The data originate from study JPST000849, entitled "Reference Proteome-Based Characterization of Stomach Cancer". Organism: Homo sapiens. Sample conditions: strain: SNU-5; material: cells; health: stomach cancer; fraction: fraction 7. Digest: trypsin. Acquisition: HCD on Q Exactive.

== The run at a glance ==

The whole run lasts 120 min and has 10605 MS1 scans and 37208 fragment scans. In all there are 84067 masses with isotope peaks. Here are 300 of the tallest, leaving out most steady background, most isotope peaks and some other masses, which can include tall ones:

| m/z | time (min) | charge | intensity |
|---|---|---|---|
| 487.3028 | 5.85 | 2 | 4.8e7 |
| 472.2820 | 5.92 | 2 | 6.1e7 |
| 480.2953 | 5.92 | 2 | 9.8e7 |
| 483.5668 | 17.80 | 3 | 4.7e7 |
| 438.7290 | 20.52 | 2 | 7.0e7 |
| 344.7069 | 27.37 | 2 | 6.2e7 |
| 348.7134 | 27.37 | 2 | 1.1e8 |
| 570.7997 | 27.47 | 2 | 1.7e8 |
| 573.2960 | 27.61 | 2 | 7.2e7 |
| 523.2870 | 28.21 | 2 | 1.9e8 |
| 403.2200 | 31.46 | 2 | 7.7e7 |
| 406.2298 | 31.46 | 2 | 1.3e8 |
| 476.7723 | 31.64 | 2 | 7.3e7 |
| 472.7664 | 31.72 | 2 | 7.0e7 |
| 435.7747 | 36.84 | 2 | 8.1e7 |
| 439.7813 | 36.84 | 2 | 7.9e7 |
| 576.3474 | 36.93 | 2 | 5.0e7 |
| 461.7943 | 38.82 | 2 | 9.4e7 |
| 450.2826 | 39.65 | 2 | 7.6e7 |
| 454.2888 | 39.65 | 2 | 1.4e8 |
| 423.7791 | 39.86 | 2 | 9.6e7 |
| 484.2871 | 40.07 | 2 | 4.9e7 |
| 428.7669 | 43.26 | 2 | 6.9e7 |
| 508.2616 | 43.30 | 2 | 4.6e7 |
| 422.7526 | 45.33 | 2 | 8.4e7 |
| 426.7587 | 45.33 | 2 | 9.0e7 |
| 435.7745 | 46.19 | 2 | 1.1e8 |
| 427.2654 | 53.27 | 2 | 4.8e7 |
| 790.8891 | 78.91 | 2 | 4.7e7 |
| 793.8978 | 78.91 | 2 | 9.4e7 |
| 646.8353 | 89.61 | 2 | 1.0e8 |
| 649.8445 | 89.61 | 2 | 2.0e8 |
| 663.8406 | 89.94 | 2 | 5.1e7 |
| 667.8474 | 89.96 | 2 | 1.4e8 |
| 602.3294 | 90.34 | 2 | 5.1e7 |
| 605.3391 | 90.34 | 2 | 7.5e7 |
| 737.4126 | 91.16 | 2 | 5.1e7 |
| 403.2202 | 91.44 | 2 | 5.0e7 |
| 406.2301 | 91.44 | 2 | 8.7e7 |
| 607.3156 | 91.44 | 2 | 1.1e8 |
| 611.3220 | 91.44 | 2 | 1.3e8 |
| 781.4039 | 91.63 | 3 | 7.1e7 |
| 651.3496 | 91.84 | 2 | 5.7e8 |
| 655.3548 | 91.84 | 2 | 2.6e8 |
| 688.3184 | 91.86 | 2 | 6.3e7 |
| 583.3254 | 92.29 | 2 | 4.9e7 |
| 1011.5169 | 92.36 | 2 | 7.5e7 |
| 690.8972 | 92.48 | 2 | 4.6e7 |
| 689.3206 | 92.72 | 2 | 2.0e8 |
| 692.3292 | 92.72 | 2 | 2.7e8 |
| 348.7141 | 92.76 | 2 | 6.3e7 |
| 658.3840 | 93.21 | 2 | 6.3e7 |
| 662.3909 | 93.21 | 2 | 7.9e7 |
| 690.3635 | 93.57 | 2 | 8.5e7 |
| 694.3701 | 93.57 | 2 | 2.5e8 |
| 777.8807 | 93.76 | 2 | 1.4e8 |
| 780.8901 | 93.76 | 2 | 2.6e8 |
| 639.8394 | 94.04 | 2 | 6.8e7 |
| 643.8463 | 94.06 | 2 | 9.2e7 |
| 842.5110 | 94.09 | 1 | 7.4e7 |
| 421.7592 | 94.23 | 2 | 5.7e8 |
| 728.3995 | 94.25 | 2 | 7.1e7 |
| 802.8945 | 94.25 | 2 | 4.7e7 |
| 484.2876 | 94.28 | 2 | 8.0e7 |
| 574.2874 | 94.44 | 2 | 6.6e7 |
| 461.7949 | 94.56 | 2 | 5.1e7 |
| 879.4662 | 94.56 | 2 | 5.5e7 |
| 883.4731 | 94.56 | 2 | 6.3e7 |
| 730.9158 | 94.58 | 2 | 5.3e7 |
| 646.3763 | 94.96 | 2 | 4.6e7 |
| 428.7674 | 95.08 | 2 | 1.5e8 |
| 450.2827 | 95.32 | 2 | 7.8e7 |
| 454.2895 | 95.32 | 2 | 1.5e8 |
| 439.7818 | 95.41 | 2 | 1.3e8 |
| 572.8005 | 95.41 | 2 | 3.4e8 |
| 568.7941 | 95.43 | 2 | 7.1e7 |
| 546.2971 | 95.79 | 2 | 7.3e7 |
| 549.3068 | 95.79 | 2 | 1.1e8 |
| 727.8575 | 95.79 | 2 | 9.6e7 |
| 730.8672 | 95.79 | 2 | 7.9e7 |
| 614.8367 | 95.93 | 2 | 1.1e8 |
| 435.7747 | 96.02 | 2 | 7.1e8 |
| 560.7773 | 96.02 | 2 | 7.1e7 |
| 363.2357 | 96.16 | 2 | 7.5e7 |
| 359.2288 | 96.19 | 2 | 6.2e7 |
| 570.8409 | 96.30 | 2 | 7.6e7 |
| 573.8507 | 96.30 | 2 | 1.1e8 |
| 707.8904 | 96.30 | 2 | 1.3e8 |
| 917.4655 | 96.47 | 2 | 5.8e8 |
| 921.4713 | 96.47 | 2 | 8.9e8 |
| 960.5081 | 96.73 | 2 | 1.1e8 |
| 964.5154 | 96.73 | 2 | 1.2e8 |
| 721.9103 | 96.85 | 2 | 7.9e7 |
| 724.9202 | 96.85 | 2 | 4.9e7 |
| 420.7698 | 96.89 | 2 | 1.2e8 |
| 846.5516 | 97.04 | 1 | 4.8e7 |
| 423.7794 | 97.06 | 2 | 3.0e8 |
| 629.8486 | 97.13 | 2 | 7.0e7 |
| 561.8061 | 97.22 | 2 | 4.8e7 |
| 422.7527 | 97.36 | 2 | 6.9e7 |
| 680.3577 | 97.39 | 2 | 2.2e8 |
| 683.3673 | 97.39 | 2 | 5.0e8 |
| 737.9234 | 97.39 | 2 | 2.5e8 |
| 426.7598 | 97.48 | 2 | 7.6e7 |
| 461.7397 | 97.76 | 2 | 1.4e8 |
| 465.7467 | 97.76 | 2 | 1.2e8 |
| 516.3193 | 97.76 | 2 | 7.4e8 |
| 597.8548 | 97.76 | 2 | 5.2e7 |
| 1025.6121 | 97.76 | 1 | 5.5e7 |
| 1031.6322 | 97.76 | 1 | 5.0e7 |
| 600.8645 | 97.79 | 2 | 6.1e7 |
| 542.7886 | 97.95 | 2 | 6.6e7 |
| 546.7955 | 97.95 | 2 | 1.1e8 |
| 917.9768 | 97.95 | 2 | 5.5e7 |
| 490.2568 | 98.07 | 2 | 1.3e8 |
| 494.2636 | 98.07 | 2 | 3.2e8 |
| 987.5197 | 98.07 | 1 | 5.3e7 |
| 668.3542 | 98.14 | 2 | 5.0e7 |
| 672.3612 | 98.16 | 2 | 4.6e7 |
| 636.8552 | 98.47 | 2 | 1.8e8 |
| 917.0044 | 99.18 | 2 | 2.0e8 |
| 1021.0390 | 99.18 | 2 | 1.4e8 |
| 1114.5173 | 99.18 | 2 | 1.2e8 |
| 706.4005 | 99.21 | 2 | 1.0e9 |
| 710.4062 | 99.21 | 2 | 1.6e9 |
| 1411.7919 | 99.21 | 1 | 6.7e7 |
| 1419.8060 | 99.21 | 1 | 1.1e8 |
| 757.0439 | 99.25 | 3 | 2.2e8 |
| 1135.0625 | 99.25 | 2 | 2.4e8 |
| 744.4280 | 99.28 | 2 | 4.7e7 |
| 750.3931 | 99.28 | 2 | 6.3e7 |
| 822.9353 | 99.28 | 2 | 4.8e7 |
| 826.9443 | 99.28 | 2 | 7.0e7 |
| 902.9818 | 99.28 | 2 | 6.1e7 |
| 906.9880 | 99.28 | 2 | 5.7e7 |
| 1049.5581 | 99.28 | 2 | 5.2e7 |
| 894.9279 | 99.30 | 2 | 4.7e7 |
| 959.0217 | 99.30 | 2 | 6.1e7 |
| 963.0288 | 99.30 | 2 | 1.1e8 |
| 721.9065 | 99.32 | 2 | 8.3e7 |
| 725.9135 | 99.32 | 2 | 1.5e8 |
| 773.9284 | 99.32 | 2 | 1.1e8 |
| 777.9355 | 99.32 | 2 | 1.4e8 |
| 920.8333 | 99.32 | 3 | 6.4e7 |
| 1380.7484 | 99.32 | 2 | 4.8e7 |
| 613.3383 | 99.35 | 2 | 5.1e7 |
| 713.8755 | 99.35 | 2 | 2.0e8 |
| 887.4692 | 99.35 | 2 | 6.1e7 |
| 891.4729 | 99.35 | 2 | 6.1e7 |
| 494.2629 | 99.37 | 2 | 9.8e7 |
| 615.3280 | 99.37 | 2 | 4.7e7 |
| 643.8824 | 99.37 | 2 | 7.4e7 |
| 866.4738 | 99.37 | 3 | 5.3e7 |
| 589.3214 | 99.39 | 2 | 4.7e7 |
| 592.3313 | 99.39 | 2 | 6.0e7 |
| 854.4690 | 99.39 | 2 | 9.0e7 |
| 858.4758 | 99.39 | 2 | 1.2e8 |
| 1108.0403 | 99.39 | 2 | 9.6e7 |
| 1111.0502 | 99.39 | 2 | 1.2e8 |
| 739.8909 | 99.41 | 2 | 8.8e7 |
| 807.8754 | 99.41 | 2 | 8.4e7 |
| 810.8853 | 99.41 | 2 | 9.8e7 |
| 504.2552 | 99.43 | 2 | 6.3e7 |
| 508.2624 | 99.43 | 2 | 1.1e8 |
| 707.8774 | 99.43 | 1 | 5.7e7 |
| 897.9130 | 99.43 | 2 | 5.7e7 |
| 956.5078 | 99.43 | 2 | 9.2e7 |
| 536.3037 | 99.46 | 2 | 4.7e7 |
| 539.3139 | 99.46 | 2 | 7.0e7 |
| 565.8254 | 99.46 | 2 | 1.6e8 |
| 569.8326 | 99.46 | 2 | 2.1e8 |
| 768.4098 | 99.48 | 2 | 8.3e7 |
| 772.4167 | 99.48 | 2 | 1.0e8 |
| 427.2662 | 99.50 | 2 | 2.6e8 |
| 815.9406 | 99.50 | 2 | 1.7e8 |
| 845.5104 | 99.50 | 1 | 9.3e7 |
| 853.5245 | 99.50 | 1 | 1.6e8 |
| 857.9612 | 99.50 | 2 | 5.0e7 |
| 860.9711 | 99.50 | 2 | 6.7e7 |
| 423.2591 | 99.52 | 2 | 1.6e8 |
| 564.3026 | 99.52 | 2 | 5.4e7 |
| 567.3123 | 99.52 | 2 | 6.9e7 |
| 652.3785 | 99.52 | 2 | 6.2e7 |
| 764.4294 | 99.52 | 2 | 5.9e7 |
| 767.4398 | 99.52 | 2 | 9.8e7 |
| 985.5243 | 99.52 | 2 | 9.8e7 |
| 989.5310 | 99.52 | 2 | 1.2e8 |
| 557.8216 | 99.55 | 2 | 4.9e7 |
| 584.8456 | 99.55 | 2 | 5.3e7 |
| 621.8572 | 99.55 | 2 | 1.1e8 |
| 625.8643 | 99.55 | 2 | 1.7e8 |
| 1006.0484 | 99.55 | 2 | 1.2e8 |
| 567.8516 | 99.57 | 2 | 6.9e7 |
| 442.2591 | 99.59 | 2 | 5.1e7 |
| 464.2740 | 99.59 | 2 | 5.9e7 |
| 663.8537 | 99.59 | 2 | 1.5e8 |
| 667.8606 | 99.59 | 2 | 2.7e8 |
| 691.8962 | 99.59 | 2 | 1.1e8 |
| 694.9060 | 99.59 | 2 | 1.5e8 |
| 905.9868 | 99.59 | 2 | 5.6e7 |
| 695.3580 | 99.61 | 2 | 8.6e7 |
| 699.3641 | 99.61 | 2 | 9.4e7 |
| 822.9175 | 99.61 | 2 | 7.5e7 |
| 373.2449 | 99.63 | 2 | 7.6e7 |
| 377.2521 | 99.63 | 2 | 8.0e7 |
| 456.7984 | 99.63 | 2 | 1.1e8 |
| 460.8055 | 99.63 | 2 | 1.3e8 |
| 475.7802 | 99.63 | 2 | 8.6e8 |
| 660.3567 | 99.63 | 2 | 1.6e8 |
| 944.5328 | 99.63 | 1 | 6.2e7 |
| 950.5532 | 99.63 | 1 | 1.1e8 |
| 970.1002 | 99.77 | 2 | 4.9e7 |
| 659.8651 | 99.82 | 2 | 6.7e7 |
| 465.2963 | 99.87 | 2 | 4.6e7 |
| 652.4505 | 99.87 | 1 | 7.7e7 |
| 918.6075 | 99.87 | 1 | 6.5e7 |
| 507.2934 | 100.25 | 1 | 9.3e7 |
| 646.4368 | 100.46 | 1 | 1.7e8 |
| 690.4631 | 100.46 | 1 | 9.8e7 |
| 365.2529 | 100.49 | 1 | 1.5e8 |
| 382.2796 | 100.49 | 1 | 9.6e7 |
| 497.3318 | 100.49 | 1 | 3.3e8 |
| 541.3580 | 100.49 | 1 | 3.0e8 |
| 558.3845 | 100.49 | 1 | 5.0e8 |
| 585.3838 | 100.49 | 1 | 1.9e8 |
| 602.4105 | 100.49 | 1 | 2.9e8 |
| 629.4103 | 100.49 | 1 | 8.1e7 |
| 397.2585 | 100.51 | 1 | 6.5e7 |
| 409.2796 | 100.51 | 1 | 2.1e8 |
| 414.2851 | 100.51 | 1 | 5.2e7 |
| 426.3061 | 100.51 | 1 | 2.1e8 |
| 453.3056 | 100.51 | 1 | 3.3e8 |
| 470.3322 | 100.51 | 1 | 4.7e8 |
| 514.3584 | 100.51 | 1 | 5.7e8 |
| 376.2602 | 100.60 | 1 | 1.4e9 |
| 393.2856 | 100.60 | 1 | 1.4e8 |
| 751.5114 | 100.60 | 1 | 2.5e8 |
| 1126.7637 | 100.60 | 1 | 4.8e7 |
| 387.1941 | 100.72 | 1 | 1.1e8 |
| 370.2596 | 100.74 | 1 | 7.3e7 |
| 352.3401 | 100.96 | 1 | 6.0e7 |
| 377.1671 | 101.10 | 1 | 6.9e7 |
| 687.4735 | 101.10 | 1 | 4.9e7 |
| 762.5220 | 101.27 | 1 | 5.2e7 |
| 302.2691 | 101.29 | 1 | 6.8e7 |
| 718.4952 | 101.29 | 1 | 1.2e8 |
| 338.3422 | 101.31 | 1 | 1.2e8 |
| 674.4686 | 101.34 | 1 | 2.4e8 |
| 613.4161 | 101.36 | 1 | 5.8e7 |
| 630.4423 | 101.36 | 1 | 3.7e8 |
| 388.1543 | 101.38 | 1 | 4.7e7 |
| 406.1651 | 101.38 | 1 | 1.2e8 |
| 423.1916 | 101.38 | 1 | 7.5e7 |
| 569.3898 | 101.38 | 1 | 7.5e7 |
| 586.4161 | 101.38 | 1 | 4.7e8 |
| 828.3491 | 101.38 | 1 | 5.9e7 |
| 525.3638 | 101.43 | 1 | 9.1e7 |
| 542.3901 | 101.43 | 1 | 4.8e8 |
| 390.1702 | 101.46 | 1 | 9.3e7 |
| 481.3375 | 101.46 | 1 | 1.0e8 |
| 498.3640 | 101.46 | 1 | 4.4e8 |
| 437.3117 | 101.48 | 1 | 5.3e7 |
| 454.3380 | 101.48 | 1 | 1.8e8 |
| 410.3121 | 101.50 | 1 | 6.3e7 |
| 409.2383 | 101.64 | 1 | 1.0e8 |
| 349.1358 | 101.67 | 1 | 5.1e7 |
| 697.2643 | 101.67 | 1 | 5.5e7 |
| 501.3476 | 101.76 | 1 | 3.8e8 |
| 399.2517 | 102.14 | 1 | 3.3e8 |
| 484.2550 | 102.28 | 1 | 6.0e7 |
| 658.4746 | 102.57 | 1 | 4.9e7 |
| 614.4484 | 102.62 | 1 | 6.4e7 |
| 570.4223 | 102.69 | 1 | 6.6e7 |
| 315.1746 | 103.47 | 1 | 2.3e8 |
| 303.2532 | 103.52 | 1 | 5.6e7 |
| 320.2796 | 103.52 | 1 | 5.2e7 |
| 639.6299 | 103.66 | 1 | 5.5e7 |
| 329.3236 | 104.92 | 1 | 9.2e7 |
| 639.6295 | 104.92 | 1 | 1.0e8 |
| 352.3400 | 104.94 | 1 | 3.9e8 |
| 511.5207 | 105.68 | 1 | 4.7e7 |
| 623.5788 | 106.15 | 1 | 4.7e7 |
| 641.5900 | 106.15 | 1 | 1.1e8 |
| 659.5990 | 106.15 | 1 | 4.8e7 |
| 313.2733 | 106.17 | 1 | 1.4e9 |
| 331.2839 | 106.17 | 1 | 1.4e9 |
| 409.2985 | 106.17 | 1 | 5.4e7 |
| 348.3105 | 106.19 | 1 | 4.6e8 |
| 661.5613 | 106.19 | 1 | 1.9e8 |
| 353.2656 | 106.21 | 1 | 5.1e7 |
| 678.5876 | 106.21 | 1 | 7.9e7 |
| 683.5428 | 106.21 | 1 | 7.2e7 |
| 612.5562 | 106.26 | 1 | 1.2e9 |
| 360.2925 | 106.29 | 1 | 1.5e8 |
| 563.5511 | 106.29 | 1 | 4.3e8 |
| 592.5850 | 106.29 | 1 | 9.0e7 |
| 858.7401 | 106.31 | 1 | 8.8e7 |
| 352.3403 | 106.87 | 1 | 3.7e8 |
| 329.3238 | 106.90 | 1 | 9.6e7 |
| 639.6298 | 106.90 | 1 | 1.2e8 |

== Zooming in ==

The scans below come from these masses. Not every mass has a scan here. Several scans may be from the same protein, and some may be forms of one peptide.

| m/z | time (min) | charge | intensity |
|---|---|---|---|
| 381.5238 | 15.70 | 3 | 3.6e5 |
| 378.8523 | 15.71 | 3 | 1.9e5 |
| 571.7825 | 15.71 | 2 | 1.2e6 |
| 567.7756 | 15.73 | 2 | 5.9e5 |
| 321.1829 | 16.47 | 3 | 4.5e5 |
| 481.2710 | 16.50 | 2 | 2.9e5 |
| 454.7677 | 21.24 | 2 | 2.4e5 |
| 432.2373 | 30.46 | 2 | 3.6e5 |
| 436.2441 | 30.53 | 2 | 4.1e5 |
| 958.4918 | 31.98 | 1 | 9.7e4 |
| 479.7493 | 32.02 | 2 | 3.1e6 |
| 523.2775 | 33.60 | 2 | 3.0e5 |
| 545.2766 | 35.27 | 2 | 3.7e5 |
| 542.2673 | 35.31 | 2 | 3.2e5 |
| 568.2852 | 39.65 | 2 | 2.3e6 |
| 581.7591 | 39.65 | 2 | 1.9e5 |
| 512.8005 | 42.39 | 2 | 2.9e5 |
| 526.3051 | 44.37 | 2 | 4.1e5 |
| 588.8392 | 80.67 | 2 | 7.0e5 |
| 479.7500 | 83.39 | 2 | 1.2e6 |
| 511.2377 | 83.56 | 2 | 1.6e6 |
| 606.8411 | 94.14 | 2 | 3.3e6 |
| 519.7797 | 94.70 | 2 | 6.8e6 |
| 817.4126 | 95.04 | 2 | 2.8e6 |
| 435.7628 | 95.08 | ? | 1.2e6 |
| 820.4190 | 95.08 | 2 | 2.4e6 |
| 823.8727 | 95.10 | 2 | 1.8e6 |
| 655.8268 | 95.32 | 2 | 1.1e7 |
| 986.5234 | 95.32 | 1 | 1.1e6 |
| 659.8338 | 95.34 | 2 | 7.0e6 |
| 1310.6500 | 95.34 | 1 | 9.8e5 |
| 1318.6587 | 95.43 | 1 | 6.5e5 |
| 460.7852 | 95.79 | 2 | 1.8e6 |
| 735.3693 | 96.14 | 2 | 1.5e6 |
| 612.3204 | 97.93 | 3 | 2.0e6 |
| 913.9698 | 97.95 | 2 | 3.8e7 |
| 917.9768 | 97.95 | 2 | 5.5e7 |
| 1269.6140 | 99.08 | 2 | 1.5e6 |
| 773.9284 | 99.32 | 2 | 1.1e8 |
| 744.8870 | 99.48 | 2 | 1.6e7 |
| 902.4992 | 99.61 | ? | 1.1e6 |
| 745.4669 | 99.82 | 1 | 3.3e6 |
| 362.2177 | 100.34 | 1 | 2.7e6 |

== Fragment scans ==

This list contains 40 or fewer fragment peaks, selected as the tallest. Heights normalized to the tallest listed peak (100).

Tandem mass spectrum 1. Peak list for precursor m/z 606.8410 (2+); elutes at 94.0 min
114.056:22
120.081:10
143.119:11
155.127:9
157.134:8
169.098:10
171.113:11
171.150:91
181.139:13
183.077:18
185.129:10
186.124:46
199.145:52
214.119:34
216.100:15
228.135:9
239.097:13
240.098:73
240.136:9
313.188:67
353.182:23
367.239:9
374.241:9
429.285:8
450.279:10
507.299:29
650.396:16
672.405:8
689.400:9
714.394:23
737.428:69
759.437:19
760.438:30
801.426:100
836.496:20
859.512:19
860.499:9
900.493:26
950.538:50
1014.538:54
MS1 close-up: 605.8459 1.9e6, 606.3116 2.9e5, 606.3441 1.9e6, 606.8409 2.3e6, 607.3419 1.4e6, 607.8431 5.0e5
Annotation:
  171.150 a2
  181.139 y1
  186.124 internal VN-CO
  199.145 b2
  214.119 internal VN
  313.188 b3
  367.239 y3
  450.279 y4-CH4SO
  650.396 y6-CH4SO
  714.394 y6
  737.428 y7-CH4SO
  801.426 y7
  836.496 y8-CH4SO
  900.493 y8
  950.538 y9-CH4SO
  1014.538 y9
ID: VVNVSSIM(ox)SVR(+6), secure
Source protein: Carbonyl reductase [NADPH] 1 (CBR1, P16152)

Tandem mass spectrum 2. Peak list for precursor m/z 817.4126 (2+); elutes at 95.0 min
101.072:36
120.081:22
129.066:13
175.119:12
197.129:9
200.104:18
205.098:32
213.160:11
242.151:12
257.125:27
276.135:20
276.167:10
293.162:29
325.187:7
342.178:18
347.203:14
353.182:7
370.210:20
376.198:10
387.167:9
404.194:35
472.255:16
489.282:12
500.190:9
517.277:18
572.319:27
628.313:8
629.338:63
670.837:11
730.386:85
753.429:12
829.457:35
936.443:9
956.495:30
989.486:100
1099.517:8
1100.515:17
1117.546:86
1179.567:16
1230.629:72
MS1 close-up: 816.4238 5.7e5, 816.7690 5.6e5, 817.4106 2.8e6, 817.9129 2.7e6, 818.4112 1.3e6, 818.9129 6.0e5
Annotation:
  101.072 Imm-Q
  120.081 Imm-F
  129.066 internal GA
  175.119 y1
  200.104 internal AQ
  205.098 b2
  242.151 internal QL
  257.125 internal GAQ
  276.135 b3
  276.167 y2
  347.203 y3
  370.210 internal QLQ
  376.198 a4
  387.167 b4-NH3
  404.194 b4
  489.282 a5
  517.277 b5
  572.319 y5
  628.313 b6-NH3
  629.338 y6
  670.837 y12-H2O++
  730.386 y7
  829.457 y8
  989.486 y9
  1100.515 y10-NH3
  1117.546 y10
  1230.629 y11
ID: FGAQLQC(cam)VTGPQATR, secure
Source protein: Plexin-B2 (PLXNB2, O15031)

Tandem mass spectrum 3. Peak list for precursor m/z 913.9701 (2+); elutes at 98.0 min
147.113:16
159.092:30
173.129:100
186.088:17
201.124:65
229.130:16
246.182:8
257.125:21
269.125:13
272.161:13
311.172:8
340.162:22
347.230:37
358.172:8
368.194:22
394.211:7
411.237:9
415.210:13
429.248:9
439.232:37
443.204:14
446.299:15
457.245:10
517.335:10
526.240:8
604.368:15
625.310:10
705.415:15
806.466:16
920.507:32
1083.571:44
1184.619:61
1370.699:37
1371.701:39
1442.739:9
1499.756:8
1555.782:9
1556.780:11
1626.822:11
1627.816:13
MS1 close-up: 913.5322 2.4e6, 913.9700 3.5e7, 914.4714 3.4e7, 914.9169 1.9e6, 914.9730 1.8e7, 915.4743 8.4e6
Annotation:
  147.113 y1
  159.092 Imm-W
  173.129 a2
  186.088 internal AGG
  201.124 b2
  246.182 y2
  257.125 internal AGGA
  272.161 b3
  311.172 b4-H2O
  347.230 y3
  368.194 b5-H2O
  429.248 a6
  439.232 b6-H2O
  446.299 y4
  457.245 b6
  517.335 y5
  604.368 y6
  625.310 b7-H2O
  705.415 y7
  806.466 y8
  920.507 y9
  1083.571 y10
  1184.619 y11
  1370.699 y12
  1371.701 y12 M+1
  1555.782 y15
  1556.780 y15 M+1
  1626.822 y16
  1627.816 y16 M+1
ID: TVAGGAWTYNTTSAVTVK, secure
Source protein: Large ribosomal subunit protein eL43 (RPL37A, P61513)

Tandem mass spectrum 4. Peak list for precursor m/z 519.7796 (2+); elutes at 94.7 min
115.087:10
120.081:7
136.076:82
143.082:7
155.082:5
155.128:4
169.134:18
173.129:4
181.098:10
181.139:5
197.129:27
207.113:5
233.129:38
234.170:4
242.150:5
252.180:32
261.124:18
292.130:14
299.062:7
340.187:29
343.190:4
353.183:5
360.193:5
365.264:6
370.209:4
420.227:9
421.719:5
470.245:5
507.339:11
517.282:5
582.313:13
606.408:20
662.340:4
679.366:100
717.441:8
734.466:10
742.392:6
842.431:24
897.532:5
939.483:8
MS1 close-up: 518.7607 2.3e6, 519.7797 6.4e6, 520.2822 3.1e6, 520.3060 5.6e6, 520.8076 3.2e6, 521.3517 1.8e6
Annotation:
  136.076 Imm-Y
  155.082 internal PG
  169.134 a2
  181.139 y1
  197.129 b2
  233.129 internal PY-CO
  261.124 internal PY
  340.187 y6++
  360.193 b3
  421.719 y7++
  470.245 y8++
  582.313 y5
  662.340 y6-NH3
  679.366 y6
  842.431 y7
  939.483 y8
ID: VPYPGMVNR(+6), secure
Source protein: Tyrosine-protein kinase Yes (YES1, P07947) (or a close relative)

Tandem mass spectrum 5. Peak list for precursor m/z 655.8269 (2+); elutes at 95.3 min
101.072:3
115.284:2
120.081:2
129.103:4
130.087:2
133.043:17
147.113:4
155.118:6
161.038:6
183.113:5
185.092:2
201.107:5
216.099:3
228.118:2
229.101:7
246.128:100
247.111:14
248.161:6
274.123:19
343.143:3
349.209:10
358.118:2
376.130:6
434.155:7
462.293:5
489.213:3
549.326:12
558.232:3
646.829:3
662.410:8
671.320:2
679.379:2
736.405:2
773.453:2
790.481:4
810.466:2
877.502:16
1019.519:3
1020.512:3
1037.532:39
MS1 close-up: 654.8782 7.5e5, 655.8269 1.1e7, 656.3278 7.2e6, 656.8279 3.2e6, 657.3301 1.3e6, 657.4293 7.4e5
Annotation:
  101.072 Imm-Q
  129.103 y1-H2O
  130.087 y1-NH3
  133.043 a1
  147.113 y1
  216.099 internal SQ
  246.128 a2
  248.161 y2
  274.123 b2
  349.209 y3
  358.118 internal C(cam)SQ-H2O
  376.130 internal C(cam)SQ
  434.155 b3
  462.293 y4
  489.213 internal IC(cam)SQ
  549.326 y5
  662.410 y6
  877.502 y8
  1019.519 y9-H2O
  1020.512 y9-NH3
  1037.532 y9
ID: C(cam)IC(cam)SQLSLTTK, secure
Source protein: Secernin-1 (SCRN1, Q12765)

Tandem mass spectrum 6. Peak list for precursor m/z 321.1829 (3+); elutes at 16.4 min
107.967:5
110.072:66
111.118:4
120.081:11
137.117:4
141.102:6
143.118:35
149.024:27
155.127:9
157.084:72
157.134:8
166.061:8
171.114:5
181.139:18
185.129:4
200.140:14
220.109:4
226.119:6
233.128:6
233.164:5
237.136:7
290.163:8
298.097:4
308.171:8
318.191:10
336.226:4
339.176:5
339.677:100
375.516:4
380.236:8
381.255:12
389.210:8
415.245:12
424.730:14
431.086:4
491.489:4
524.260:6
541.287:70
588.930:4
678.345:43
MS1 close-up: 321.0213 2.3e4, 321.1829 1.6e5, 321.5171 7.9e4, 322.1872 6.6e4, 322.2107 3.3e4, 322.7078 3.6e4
Annotation:
  110.072 Imm-H
  143.118 internal AV-CO
  157.134 a2
  171.114 internal AV
  181.139 y1
  185.129 b2
  237.136 internal VH
  298.097 internal HC(cam)
  308.171 internal AVH
  339.677 y5++
  381.255 y3
  389.210 y6++
  424.730 y7++
  524.260 y4-NH3
  541.287 y4
  678.345 y5
ID: IAVHC(cam)TVR(+6), secure
Source protein: Large ribosomal subunit protein uL5 (RPL11, P62913)

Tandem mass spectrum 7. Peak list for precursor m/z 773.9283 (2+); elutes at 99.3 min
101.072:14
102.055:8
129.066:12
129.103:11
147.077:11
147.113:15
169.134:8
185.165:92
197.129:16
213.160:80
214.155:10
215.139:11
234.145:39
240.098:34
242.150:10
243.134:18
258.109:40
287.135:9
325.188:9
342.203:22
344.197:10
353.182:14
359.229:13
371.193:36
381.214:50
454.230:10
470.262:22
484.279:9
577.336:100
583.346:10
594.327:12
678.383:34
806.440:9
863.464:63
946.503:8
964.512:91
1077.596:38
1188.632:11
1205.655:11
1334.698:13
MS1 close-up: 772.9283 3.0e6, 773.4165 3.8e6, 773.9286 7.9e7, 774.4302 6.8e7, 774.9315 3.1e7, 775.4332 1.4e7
Annotation:
  101.072 Imm-Q
  102.055 Imm-E
  129.103 y1-H2O
  147.113 y1
  169.134 internal PV-CO
  185.165 a2
  197.129 internal PV
  213.160 b2
  214.155 internal QL-CO
  215.139 internal LT
  234.145 y2
  240.098 internal EQ-H2O
  242.150 internal QL
  243.134 internal LE
  258.109 internal EQ
  287.135 internal TGQ
  342.203 b3
  344.197 internal PVF
  353.182 internal LEQ-H2O
  371.193 internal LEQ
  381.214 y3
  470.262 b4
  484.279 internal LEQL
  577.336 y5
  583.346 b5
  594.327 y11-H2O++
  678.383 y6
  806.440 y7
  863.464 y8
  946.503 y9-H2O
  964.512 y9
  1077.596 y10
  1188.632 y11-NH3
  1205.655 y11
  1334.698 y12
ID: VLEQLTGQTPVFSK, secure
Source protein: Large ribosomal subunit protein uL5 (RPL11, P62913)

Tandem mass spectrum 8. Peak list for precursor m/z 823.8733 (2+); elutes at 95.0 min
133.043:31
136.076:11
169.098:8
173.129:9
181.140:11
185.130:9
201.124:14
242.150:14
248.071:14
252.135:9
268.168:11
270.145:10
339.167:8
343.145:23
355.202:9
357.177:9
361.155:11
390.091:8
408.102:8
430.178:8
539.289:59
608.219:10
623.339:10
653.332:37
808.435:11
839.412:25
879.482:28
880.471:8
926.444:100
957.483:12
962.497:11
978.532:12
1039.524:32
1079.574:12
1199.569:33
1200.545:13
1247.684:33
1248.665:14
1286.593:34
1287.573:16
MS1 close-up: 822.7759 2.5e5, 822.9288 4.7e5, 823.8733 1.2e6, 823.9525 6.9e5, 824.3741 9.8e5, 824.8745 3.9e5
Annotation:
  133.043 Imm-C(cam)
  173.129 a2
  181.140 y1
  201.124 b2
  248.071 internal SC(cam)
  268.168 y2
  343.145 b3-H2O
  355.202 y3
  361.155 b3
  390.091 internal C(cam)SC(cam)-H2O
  408.102 internal C(cam)SC(cam)
  430.178 b4-H2O
  539.289 y5
  608.219 b5
  653.332 y6
  839.412 y7
  926.444 y8
  1039.524 y9
  1199.569 y10
  1286.593 y11
ID: LSC(cam)SC(cam)ISWNPSSSR(+6), secure
Source protein: Nucleoporin SEH1 (SEH1L, Q96EE3)

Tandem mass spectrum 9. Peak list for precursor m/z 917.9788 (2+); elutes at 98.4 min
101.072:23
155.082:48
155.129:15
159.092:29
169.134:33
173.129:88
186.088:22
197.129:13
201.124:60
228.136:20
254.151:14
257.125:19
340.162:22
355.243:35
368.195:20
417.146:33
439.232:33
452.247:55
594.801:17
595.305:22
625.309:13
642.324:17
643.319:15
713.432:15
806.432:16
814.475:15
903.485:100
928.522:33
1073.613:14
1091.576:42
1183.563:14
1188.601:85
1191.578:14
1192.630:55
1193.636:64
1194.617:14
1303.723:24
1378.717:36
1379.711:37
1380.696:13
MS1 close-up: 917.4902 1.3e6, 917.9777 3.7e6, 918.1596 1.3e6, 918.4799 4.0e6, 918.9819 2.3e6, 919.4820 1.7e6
Compared with scan 3, this peptide measures about 8.02 Da heavier. The peaks in common include that scan's b2. Moved by the same mass: that scan's y1 to 155.129, y3 to 355.243, y7 to 713.432, y8 to 814.475, y9 to 928.522.
Annotation:
  155.129 y1
  159.092 Imm-W
  173.129 a2
  186.088 internal AGG
  201.124 b2
  228.136 internal VAG
  254.151 b3-H2O
  257.125 internal AGGA
  355.243 y3
  368.195 b5-H2O
  439.232 b6-H2O
  625.309 b7-H2O
  643.319 b7
  713.432 y7
  814.475 y8
  928.522 y9
  1091.576 y10
  1192.630 y11
  1193.636 y11 M+1
  1378.717 y12
  1379.711 y12 M+1
ID: TVAGGAWTYNTTSAVTVK(+8), secure
Source protein: Large ribosomal subunit protein eL43 (RPL37A, P61513)

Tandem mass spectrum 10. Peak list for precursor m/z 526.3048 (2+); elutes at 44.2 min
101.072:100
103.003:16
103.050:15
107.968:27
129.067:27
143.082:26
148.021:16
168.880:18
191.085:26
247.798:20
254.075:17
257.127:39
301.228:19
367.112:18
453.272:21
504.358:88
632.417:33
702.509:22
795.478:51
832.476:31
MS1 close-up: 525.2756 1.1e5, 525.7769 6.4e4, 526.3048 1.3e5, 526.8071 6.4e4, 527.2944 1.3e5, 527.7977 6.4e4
Annotation:
  101.072 a2
  129.067 b2
  257.127 b3
  504.358 y4
  632.417 y5
  795.478 y6
ID: GAQYQPILR(+6), secure
Source protein: DNA (cytosine-5)-methyltransferase 1 (DNMT1, P26358)

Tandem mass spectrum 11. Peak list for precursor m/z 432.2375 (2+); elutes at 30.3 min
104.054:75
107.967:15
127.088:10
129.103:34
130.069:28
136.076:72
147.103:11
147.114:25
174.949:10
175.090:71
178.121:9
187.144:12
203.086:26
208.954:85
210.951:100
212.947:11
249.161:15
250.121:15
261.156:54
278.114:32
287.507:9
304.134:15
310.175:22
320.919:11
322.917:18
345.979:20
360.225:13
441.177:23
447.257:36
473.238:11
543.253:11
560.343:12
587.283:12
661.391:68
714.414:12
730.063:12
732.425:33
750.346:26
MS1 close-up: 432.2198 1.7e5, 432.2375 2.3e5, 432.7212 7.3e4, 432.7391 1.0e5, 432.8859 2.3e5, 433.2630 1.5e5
Annotation:
  104.054 Imm-M
  129.103 y1-H2O
  147.114 y1
  175.090 a2
  203.086 b2
  261.156 y3
  304.134 b3
  360.225 y4
  447.257 y5
  560.343 y6
  661.391 y7
  714.414 y8-H2O
  732.425 y8
ID: MATLSVGGK, secure
Source protein: Large ribosomal subunit protein uL3m (MRPL3, P09001)

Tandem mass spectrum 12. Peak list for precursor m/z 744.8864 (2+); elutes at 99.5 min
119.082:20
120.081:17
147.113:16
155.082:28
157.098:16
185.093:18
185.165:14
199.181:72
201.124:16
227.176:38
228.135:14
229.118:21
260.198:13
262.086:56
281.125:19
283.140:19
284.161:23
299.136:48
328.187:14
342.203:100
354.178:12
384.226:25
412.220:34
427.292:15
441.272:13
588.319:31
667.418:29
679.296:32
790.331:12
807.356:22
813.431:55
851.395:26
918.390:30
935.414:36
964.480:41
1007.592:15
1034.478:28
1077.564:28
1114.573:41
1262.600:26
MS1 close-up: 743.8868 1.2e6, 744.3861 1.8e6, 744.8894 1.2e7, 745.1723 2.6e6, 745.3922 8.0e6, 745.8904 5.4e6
Annotation:
  199.181 a2
  227.176 b2
  328.187 internal DLV
  342.203 b3
  441.272 internal LDLV
  679.296 y5
  790.331 y6-NH3
  807.356 y6
  918.390 y7-NH3
  935.414 y7
  1034.478 y8
  1262.600 y10
ID: LLDLVQQSC(cam)NYK(+8), secure
Source protein: NHP2-like protein 1 (SNU13, P55769)

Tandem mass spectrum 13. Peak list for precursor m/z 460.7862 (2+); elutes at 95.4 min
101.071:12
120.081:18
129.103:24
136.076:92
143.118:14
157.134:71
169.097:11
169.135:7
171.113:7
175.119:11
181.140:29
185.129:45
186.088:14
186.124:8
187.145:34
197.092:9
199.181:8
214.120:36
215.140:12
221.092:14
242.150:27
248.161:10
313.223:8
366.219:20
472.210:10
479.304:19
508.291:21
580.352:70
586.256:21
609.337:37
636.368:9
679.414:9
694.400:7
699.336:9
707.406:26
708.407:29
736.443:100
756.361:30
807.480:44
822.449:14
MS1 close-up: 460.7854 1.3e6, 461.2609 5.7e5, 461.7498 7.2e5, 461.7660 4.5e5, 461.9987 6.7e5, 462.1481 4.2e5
Annotation:
  101.071 Imm-Q
  143.118 internal LG-CO
  157.134 a2
  171.113 internal LG
  181.140 y1
  185.129 b2
  186.088 internal GQ
  187.145 internal TL-CO
  215.140 internal TL
  242.150 b3
  366.219 y3
  479.304 y4
  580.352 y5
  679.414 y6
  736.443 y7
  807.480 y8
ID: LAGVTLGQR(+6), secure
Source protein: DNA (cytosine-5)-methyltransferase 1 (DNMT1, P26358)

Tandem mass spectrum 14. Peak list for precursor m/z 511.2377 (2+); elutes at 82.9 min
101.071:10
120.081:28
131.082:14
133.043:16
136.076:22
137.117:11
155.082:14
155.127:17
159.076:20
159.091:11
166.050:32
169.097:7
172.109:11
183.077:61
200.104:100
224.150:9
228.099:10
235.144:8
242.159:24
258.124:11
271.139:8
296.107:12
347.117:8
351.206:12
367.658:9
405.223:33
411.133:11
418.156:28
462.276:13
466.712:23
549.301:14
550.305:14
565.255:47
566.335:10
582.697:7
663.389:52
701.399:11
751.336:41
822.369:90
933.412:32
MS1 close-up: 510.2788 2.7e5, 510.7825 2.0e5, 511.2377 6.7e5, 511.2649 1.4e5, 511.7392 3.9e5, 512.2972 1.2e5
Annotation:
  101.071 Imm-Q
  133.043 Imm-C(cam)
  136.076 Imm-Y
  137.117 y1-H2O
  155.127 y1
  159.091 Imm-W
  172.109 a2
  183.077 b2-NH3
  200.104 b2
  224.150 y2-H2O
  242.159 y2
  258.124 internal AW
  271.139 b3
  347.117 internal WC(cam)
  367.658 y5-NH3++
  405.223 y3
  411.133 internal C(cam)YS
  418.156 internal AWC(cam)
  466.712 y7-H2O++
  565.255 y4
  751.336 y5
  822.369 y6
  933.412 y7-NH3
ID: AQAWC(cam)YSK(+8), secure
Source protein: Ras-related protein Rab-7a (RAB7A, P51149)

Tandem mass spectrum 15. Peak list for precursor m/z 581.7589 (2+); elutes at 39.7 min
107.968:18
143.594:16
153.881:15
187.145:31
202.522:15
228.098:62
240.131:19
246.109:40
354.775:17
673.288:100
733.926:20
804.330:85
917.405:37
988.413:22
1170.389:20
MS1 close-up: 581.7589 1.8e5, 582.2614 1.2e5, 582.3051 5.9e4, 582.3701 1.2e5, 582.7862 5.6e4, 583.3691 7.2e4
Annotation:
  228.098 b3-H2O
  246.109 b3
  673.288 y6
  804.330 y7
  917.405 y8
ID: SSALMGMC(cam)GSR(+6), probable
Source protein: Protein ITPRID2 (ITPRID2, P28290)

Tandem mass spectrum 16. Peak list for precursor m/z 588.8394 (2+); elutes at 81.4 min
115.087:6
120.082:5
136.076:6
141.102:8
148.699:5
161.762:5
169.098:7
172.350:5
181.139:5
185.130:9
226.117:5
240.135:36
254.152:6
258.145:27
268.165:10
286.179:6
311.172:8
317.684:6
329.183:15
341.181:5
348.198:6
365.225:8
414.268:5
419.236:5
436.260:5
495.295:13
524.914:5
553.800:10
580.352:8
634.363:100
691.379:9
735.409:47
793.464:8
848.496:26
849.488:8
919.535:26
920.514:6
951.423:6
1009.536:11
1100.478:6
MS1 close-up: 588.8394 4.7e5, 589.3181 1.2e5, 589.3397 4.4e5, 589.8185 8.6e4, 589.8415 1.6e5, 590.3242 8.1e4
Annotation:
  141.102 internal AP-CO
  169.098 internal AP
  181.139 y1
  185.130 internal AL
  240.135 b3-H2O
  258.145 b3
  268.165 internal ALT-H2O
  286.179 internal ALT
  311.172 b4-H2O
  317.684 y6++
  329.183 b4
  348.198 y3-NH3
  365.225 y3
  419.236 y4-NH3
  436.260 y4
  634.363 y6
  735.409 y7
  848.496 y8
  919.535 y9
ID: ASVALTPTAPSR(+6), secure
Source protein: Protein ITPRID2 (ITPRID2, P28290)

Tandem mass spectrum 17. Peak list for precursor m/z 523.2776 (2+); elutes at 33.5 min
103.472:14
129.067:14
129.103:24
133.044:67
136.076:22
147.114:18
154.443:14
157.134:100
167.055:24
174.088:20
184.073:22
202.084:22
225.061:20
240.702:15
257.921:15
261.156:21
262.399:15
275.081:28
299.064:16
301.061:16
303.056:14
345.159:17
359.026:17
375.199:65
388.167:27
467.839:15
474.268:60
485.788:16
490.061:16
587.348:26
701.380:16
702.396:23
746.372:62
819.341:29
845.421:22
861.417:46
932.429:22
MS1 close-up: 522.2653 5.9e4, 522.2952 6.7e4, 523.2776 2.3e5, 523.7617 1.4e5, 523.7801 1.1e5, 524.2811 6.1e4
Annotation:
  129.103 y1-H2O
  133.044 Imm-C(cam)
  147.114 y1
  157.134 a2
  261.156 y2
  345.159 b3
  375.199 y3
  388.167 internal LC(cam)N
  474.268 y4
  587.348 y5
  701.380 y6
  861.417 y7
ID: ALC(cam)NIVNNK, secure
Source protein: Checkpoint protein HUS1 (HUS1, O60921)

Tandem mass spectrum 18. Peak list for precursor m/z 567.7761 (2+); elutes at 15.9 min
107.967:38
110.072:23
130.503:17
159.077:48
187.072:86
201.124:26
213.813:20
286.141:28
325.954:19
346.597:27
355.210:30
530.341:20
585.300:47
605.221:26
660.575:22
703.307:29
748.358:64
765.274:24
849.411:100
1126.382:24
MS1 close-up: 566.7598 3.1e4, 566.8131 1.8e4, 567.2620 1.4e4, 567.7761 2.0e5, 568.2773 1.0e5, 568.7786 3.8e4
Annotation:
  110.072 Imm-H
  159.077 a2
  187.072 b2
  201.124 y2-NH3
  286.141 b3
  355.210 y3
  585.300 y5
  748.358 y6
  849.411 y7
ID: DAVTYTEHAK, secure
Source protein: Histone H4 (H4C1, P62805)

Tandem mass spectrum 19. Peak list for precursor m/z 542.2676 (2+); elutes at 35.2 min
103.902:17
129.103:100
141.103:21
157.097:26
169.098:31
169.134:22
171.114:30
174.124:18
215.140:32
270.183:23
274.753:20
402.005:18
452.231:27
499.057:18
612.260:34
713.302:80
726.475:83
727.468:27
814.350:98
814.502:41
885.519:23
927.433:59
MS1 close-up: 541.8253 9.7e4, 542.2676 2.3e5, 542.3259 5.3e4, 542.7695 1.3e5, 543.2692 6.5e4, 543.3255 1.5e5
Annotation:
  129.103 a2
  157.097 b2
  215.140 internal LT
  270.183 b3
  452.231 y3
  612.260 y4
  713.302 y5
  814.350 y6
  927.433 y7
ID: GVLTTC(cam)YNR, secure
Source protein: EARP and GARP complex-interacting protein 1 (EIPR1, Q53HC9)

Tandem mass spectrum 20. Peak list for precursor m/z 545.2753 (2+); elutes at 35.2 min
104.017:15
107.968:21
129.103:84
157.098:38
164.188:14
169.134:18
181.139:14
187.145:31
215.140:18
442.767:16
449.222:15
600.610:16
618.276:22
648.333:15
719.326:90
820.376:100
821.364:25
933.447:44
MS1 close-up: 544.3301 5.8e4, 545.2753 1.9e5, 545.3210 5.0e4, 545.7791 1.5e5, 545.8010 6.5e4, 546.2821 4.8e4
Relative to scan 19, this peptide measures about 6.02 Da heavier. Shared peaks include that scan's b2. Moved by the same mass: scan 19's y4 to 618.276, y5 to 719.326, y6 to 820.376, y7 to 933.447.
Annotation:
  129.103 a2
  157.098 b2
  181.139 y1
  187.145 internal LT-CO
  215.140 internal LT
  618.276 y4
  719.326 y5
  820.376 y6
  933.447 y7
ID: GVLTTC(cam)YNR(+6), secure
Source protein: EARP and GARP complex-interacting protein 1 (EIPR1, Q53HC9)

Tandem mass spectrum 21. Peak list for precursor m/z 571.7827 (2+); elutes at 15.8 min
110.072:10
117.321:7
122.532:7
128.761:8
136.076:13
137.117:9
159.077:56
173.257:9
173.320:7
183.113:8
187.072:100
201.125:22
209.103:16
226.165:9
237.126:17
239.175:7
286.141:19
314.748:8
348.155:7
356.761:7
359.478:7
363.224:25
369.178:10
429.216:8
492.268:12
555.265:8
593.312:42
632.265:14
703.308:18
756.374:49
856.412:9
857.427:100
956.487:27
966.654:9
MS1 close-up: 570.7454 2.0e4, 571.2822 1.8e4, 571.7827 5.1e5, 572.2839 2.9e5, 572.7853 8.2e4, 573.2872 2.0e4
Compared with scan 18, the neutral mass is about 8.01 Da heavier. Shared peaks include scan 18's b2 and b3. Moved by the same mass: that scan's y3 to 363.224, y5 to 593.312, y6 to 756.374, y7 to 857.427.
Annotation:
  110.072 Imm-H
  136.076 Imm-Y
  137.117 y1-H2O
  159.077 a2
  183.113 internal VT-H2O
  187.072 b2
  201.125 internal VT
  209.103 internal HA
  226.165 y2
  286.141 b3
  363.224 y3
  369.178 b4-H2O
  429.216 y7++
  492.268 y4
  593.312 y5
  756.374 y6
  857.427 y7
  956.487 y8
ID: DAVTYTEHAK(+8), secure
Source protein: Histone H4 (H4C1, P62805)

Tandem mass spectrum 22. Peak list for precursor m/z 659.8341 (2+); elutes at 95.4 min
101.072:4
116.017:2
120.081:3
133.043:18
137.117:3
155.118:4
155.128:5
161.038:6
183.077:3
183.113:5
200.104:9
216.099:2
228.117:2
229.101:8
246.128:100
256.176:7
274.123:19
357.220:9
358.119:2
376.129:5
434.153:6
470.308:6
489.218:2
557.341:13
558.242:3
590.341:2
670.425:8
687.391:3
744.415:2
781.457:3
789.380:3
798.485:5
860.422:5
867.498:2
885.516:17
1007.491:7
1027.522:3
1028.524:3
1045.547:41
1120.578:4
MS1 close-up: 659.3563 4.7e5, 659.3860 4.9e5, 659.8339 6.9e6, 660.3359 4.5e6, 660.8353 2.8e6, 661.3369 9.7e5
Compared with scan 5, this peptide measures about 8.01 Da heavier. The peaks in common include scan 5's b2 and b3. Shifted by that mass: that scan's y1 to 155.128, y2 to 256.176, y3 to 357.220, y4 to 470.308, y5 to 557.341.
Annotation:
  101.072 Imm-Q
  133.043 a1
  137.117 y1-H2O
  155.128 y1
  216.099 internal SQ
  246.128 a2
  256.176 y2
  274.123 b2
  357.220 y3
  358.119 internal C(cam)SQ-H2O
  376.129 internal C(cam)SQ
  434.153 b3
  470.308 y4
  489.218 internal IC(cam)SQ
  557.341 y5
  670.425 y6
  781.457 y7-NH3
  798.485 y7
  867.498 y8-H2O
  885.516 y8
  1028.524 y9-NH3
  1045.547 y9
ID: C(cam)IC(cam)SQLSLTTK(+8), secure
Source protein: Secernin-1 (SCRN1, Q12765)

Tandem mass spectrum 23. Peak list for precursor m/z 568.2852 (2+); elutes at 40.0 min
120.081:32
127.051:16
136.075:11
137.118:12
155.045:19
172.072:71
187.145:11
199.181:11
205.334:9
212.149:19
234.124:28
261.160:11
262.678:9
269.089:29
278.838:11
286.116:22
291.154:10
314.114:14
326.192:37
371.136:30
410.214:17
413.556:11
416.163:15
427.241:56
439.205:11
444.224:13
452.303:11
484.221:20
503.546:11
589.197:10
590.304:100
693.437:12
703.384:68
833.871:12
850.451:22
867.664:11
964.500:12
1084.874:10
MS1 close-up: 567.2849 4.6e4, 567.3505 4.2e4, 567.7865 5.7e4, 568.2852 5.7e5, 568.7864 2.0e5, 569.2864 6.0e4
Annotation:
  120.081 Imm-F
  136.075 Imm-Y
  137.118 y1-H2O
  155.045 b2-NH3
  172.072 b2
  212.149 y2
  261.160 internal FL
  269.089 b3-NH3
  286.116 b3
  326.192 y3
  410.214 y4-NH3
  427.241 y4
  590.304 y5
  703.384 y6
  850.451 y7
  964.500 y8
ID: GNNFLYTNGK(+8), secure
Source protein: WD repeat-containing protein 1 (WDR1, O75083)

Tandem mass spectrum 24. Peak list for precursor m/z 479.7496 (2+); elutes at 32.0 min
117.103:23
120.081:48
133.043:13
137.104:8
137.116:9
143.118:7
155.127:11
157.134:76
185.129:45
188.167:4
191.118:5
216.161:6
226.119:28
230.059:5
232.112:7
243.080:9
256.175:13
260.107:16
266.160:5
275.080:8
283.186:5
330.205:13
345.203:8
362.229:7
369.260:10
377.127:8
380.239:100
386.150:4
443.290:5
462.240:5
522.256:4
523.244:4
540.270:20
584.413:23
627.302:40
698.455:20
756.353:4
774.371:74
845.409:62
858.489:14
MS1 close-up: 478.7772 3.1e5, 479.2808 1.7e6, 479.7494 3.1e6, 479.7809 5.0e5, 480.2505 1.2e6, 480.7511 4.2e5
Annotation:
  120.081 Imm-F
  133.043 Imm-C(cam)
  137.116 y1-H2O
  155.127 y1
  157.134 a2
  185.129 b2
  226.119 internal PQ
  266.160 y2-NH3
  283.186 y2
  362.229 y3-H2O
  380.239 y3
  386.150 internal C(cam)PQ
  522.256 y4-H2O
  523.244 y4-NH3
  540.270 y4
  627.302 y5
  774.371 y6
  845.409 y7
ID: IAFSC(cam)PQK(+8), secure
Source protein: Glyoxalase domain-containing protein 4 (GLOD4, Q9HC38)

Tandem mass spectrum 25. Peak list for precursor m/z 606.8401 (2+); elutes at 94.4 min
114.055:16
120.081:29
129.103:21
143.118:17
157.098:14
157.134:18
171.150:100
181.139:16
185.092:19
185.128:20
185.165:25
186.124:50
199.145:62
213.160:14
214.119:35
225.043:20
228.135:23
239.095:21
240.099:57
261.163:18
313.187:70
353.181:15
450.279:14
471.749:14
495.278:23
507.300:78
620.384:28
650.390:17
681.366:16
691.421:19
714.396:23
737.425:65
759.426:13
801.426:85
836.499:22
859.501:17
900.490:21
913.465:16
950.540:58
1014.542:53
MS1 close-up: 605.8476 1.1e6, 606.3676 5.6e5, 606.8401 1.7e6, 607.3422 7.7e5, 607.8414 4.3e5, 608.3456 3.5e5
The same precursor as scan 1 and at about the same time. The peaks in common include scan 1's b2, b3, y1, y6, y7, y8 and y9.
Annotation:
  171.150 a2
  181.139 y1
  199.145 b2
  313.187 b3
  450.279 y4-CH4SO
  650.390 y6-CH4SO
  714.396 y6
  737.425 y7-CH4SO
  801.426 y7
  836.499 y8-CH4SO
  900.490 y8
  950.540 y9-CH4SO
  1014.542 y9
ID: VVNVSSIM(ox)SVR(+6), secure
Source protein: Carbonyl reductase [NADPH] 1 (CBR1, P16152)

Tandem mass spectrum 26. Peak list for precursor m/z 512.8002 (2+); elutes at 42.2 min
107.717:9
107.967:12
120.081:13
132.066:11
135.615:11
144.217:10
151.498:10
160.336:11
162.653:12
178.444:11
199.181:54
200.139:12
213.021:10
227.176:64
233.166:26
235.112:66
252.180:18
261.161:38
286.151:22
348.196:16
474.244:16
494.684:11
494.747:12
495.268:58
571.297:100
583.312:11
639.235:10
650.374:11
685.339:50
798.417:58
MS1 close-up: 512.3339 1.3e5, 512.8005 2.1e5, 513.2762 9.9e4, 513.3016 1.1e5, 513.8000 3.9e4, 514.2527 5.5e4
Annotation:
  199.181 a2
  227.176 b2
  286.151 y5++
  474.244 y4
  571.297 y5
  685.339 y6
  798.417 y7
ID: LLLNPGNQR, secure
Source protein: Tyrosine-protein kinase Yes (YES1, P07947)

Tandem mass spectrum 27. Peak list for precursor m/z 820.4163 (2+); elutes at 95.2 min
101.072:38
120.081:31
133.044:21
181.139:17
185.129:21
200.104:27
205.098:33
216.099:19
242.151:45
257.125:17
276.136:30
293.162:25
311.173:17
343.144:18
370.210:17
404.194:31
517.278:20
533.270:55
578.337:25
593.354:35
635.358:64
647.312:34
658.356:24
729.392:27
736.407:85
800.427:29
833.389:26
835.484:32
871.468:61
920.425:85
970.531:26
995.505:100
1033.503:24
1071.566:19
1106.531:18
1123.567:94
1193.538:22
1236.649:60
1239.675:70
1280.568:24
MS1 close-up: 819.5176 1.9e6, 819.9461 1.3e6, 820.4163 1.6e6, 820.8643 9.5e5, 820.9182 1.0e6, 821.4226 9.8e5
Relative to scan 2, the neutral mass is about 6.01 Da heavier. Shared peaks include scan 2's b2, b3, b4 and b5. Moved by the same mass: that scan's y5 to 578.337, y6 to 635.358, y7 to 736.407, y9 to 995.505, y10 to 1123.567.
Annotation:
  101.072 Imm-Q
  120.081 Imm-F
  133.044 Imm-C(cam)
  181.139 y1
  200.104 internal AQ
  205.098 b2
  242.151 internal QL
  257.125 internal GAQ
  276.136 b3
  370.210 internal QLQ
  404.194 b4
  517.278 b5
  578.337 y5
  635.358 y6
  736.407 y7
  835.484 y8
  995.505 y9
  1106.531 y10-NH3
  1123.567 y10
  1236.649 y11
ID: FGAQLQC(cam)VTGPQATR(+6), probable
Source protein: Plexin-B2 (PLXNB2, O15031)

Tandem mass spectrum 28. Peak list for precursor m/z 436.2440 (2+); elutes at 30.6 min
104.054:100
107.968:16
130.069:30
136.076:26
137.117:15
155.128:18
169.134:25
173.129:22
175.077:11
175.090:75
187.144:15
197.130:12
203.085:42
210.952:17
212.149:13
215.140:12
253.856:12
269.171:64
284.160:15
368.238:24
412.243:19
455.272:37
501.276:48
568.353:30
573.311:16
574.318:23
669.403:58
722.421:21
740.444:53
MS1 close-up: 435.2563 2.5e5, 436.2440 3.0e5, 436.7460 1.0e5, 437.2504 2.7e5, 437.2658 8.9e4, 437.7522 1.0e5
Against scan 11, the neutral mass is about 8.01 Da heavier. The peaks in common include that scan's b2. Shifted by that mass: that scan's y1 to 155.128, y3 to 269.171, y4 to 368.238, y5 to 455.272, y6 to 568.353.
Annotation:
  104.054 Imm-M
  137.117 y1-H2O
  155.128 y1
  175.090 a2
  187.144 internal TL-CO
  197.130 internal TL-H2O
  203.085 b2
  212.149 y2
  215.140 internal TL
  269.171 y3
  368.238 y4
  455.272 y5
  568.353 y6
  669.403 y7
  740.444 y8
ID: MATLSVGGK(+8), secure
Source protein: Large ribosomal subunit protein uL3m (MRPL3, P09001)

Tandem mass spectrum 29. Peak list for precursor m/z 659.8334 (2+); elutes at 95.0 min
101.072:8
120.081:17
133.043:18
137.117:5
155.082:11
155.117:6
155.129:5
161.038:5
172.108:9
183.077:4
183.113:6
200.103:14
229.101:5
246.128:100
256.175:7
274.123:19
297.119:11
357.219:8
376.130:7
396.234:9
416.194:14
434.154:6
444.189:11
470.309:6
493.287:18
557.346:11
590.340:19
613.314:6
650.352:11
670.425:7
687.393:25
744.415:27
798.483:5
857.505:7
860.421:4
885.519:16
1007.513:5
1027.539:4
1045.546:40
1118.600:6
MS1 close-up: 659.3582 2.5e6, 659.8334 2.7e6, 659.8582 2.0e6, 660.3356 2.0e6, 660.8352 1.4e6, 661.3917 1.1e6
Same precursor as scan 22 and at about the same time. The peaks in common include that scan's y2, y3, y4, y5, y6, y7, y8 and y9.
Annotation:
  101.072 Imm-Q
  133.043 a1
  137.117 y1-H2O
  155.129 y1
  246.128 a2
  256.175 y2
  274.123 b2
  357.219 y3
  376.130 internal C(cam)SQ
  434.154 b3
  470.309 y4
  557.346 y5
  670.425 y6
  798.483 y7
  885.519 y8
  1027.539 y9-H2O
  1045.546 y9
ID: C(cam)IC(cam)SQLSLTTK(+8), secure
Source protein: Secernin-1 (SCRN1, Q12765)

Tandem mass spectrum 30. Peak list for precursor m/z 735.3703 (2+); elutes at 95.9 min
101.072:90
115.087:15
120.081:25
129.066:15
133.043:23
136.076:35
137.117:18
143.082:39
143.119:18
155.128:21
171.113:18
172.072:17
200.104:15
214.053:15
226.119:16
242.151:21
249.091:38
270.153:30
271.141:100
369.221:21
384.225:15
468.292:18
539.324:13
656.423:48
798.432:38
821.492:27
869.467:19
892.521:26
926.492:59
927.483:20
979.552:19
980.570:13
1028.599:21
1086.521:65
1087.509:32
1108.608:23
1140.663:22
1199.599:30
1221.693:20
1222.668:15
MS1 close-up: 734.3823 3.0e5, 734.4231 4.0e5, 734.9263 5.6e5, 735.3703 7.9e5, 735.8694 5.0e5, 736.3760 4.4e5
Annotation:
  101.072 Imm-Q
  115.087 a2
  129.066 internal GA
  133.043 Imm-C(cam)
  137.117 y1-H2O
  143.082 b2
  143.119 internal AV-CO
  155.128 y1
  171.113 internal AV
  200.104 internal AQ
  242.151 internal QL
  270.153 y2
  271.141 b3
  369.221 y3
  384.225 b4
  468.292 y4
  539.324 y5
  798.432 y8
  869.467 y9
  926.492 y10
  1086.521 y11
  1199.599 y12
ID: AAQLC(cam)GAGMAAVVDK(+8), secure
Source protein: Hexokinase-1 (HK1, P19367)

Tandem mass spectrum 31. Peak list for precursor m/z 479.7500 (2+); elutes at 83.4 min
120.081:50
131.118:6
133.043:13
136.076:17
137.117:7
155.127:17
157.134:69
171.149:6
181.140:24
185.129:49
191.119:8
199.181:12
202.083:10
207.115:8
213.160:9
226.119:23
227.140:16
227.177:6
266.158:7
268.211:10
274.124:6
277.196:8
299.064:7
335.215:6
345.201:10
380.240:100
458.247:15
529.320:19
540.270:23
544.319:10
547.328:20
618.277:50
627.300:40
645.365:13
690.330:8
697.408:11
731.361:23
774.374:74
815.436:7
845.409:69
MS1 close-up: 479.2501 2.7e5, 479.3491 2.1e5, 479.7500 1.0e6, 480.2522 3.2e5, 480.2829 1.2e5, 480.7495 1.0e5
Same precursor as scan 24, but 51 min later. Recurring here: that scan's b2, y1, y3, y4, y5, y6 and y7.
Annotation:
  120.081 Imm-F
  133.043 Imm-C(cam)
  137.117 y1-H2O
  155.127 y1
  157.134 a2
  185.129 b2
  226.119 internal PQ
  266.158 y2-NH3
  380.240 y3
  540.270 y4
  627.300 y5
  774.374 y6
  845.409 y7
ID: IAFSC(cam)PQK(+8), secure
Source protein: Glyoxalase domain-containing protein 4 (GLOD4, Q9HC38)

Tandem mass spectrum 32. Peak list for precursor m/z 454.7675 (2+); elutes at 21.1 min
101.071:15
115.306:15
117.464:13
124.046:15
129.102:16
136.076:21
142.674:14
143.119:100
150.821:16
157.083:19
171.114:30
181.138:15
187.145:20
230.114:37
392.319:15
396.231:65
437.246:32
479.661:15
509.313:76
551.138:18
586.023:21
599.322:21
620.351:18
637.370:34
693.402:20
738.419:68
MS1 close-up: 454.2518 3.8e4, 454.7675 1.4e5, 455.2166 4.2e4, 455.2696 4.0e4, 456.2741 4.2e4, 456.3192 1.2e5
Annotation:
  101.071 Imm-Q
  143.119 a2
  171.114 b2
  181.138 y1
  230.114 internal TQ
  396.231 y3
  509.313 y4
  620.351 y5-NH3
  637.370 y5
  738.419 y6
ID: GLTQIQSR(+6), secure
Source protein: Gem-associated protein 4 (GEMIN4, P57678)

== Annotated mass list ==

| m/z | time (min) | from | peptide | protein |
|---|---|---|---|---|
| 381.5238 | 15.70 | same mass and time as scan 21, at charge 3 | DAVTYTEHAK(+8) | H4C1 |
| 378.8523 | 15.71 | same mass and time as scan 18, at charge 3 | DAVTYTEHAK | H4C1 |
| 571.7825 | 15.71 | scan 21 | DAVTYTEHAK(+8) | H4C1 |
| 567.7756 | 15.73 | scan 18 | DAVTYTEHAK | H4C1 |
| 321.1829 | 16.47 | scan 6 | IAVHC(cam)TVR(+6) | RPL11 |
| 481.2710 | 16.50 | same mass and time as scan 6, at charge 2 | IAVHC(cam)TVR(+6) | RPL11 |
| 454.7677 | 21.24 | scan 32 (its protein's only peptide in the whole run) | GLTQIQSR(+6) | GEMIN4 (rests on one peptide) |
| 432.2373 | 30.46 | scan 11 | MATLSVGGK | MRPL3 |
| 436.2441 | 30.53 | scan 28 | MATLSVGGK(+8) | MRPL3 |
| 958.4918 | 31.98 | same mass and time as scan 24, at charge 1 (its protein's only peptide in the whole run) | IAFSC(cam)PQK(+8) | GLOD4 (rests on one peptide) |
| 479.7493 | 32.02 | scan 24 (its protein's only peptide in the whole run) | IAFSC(cam)PQK(+8) | GLOD4 (rests on one peptide) |
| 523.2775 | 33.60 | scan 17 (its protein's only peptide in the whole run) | ALC(cam)NIVNNK | HUS1 (rests on one peptide) |
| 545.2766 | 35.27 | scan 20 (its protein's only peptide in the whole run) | GVLTTC(cam)YNR(+6) | EIPR1 (rests on one peptide) |
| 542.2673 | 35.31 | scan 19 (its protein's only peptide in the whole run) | GVLTTC(cam)YNR | EIPR1 (rests on one peptide) |
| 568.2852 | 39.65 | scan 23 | GNNFLYTNGK(+8) | WDR1 |
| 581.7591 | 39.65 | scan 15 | SSALMGMC(cam)GSR(+6) | ITPRID2 |
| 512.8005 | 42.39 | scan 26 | LLLNPGNQR | YES1 |
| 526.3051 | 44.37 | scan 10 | GAQYQPILR(+6) | DNMT1 |
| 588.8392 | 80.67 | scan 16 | ASVALTPTAPSR(+6) | ITPRID2 |
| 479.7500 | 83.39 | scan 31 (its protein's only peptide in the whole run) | IAFSC(cam)PQK(+8) | GLOD4 (rests on one peptide) |
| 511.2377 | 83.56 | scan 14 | AQAWC(cam)YSK(+8) | RAB7A |
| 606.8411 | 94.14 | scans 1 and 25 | VVNVSSIM(ox)SVR(+6) | CBR1 |
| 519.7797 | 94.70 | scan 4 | VPYPGMVNR(+6) | YES1 (or a close relative) |
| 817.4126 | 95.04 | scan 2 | FGAQLQC(cam)VTGPQATR | PLXNB2 |
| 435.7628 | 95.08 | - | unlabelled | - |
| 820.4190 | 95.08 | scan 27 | FGAQLQC(cam)VTGPQATR(+6) | PLXNB2 |
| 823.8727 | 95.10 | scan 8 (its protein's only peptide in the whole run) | LSC(cam)SC(cam)ISWNPSSSR(+6) | SEH1L (rests on one peptide) |
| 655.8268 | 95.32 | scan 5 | C(cam)IC(cam)SQLSLTTK | SCRN1 |
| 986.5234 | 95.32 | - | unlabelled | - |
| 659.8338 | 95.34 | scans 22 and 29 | C(cam)IC(cam)SQLSLTTK(+8) | SCRN1 |
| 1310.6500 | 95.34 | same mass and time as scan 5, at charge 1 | C(cam)IC(cam)SQLSLTTK | SCRN1 |
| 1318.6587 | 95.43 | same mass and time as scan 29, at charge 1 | C(cam)IC(cam)SQLSLTTK(+8) | SCRN1 |
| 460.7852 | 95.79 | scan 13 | LAGVTLGQR(+6) | DNMT1 |
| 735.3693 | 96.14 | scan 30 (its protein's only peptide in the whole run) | AAQLC(cam)GAGMAAVVDK(+8) | HK1 (rests on one peptide) |
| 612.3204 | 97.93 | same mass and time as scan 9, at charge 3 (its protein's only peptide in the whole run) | TVAGGAWTYNTTSAVTVK(+8) | RPL37A (rests on one peptide) |
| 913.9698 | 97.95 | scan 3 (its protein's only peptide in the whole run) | TVAGGAWTYNTTSAVTVK | RPL37A (rests on one peptide) |
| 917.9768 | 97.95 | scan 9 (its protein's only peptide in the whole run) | TVAGGAWTYNTTSAVTVK(+8) | RPL37A (rests on one peptide) |
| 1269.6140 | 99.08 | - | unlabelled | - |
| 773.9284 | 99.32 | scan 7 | VLEQLTGQTPVFSK | RPL11 |
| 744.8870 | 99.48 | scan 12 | LLDLVQQSC(cam)NYK(+8) | SNU13 |
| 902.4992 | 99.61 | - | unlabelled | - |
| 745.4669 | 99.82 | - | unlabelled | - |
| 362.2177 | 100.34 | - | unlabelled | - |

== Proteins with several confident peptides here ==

- Scans 4 and 26: 2 peptides of Tyrosine-protein kinase Yes (YES1, P07947). These scans cover residues 171-179 and 471-479 of its 543 residues. 1 of the peptides could also come from a close relative.
- Scans 6 and 7: 2 peptides of Large ribosomal subunit protein uL5 (RPL11, P62913). These scans cover residues 39-52 and 68-75 of its 178 residues.
- Scans 10 and 13: 2 peptides of DNA (cytosine-5)-methyltransferase 1 (DNMT1, P26358). These scans cover residues 587-595 and 1402-1410 of its 1616 residues.
- Scans 15 and 16: 2 peptides of Protein ITPRID2 (ITPRID2, P28290). These scans cover residues 1044-1054 and 1151-1162 of its 1259 residues.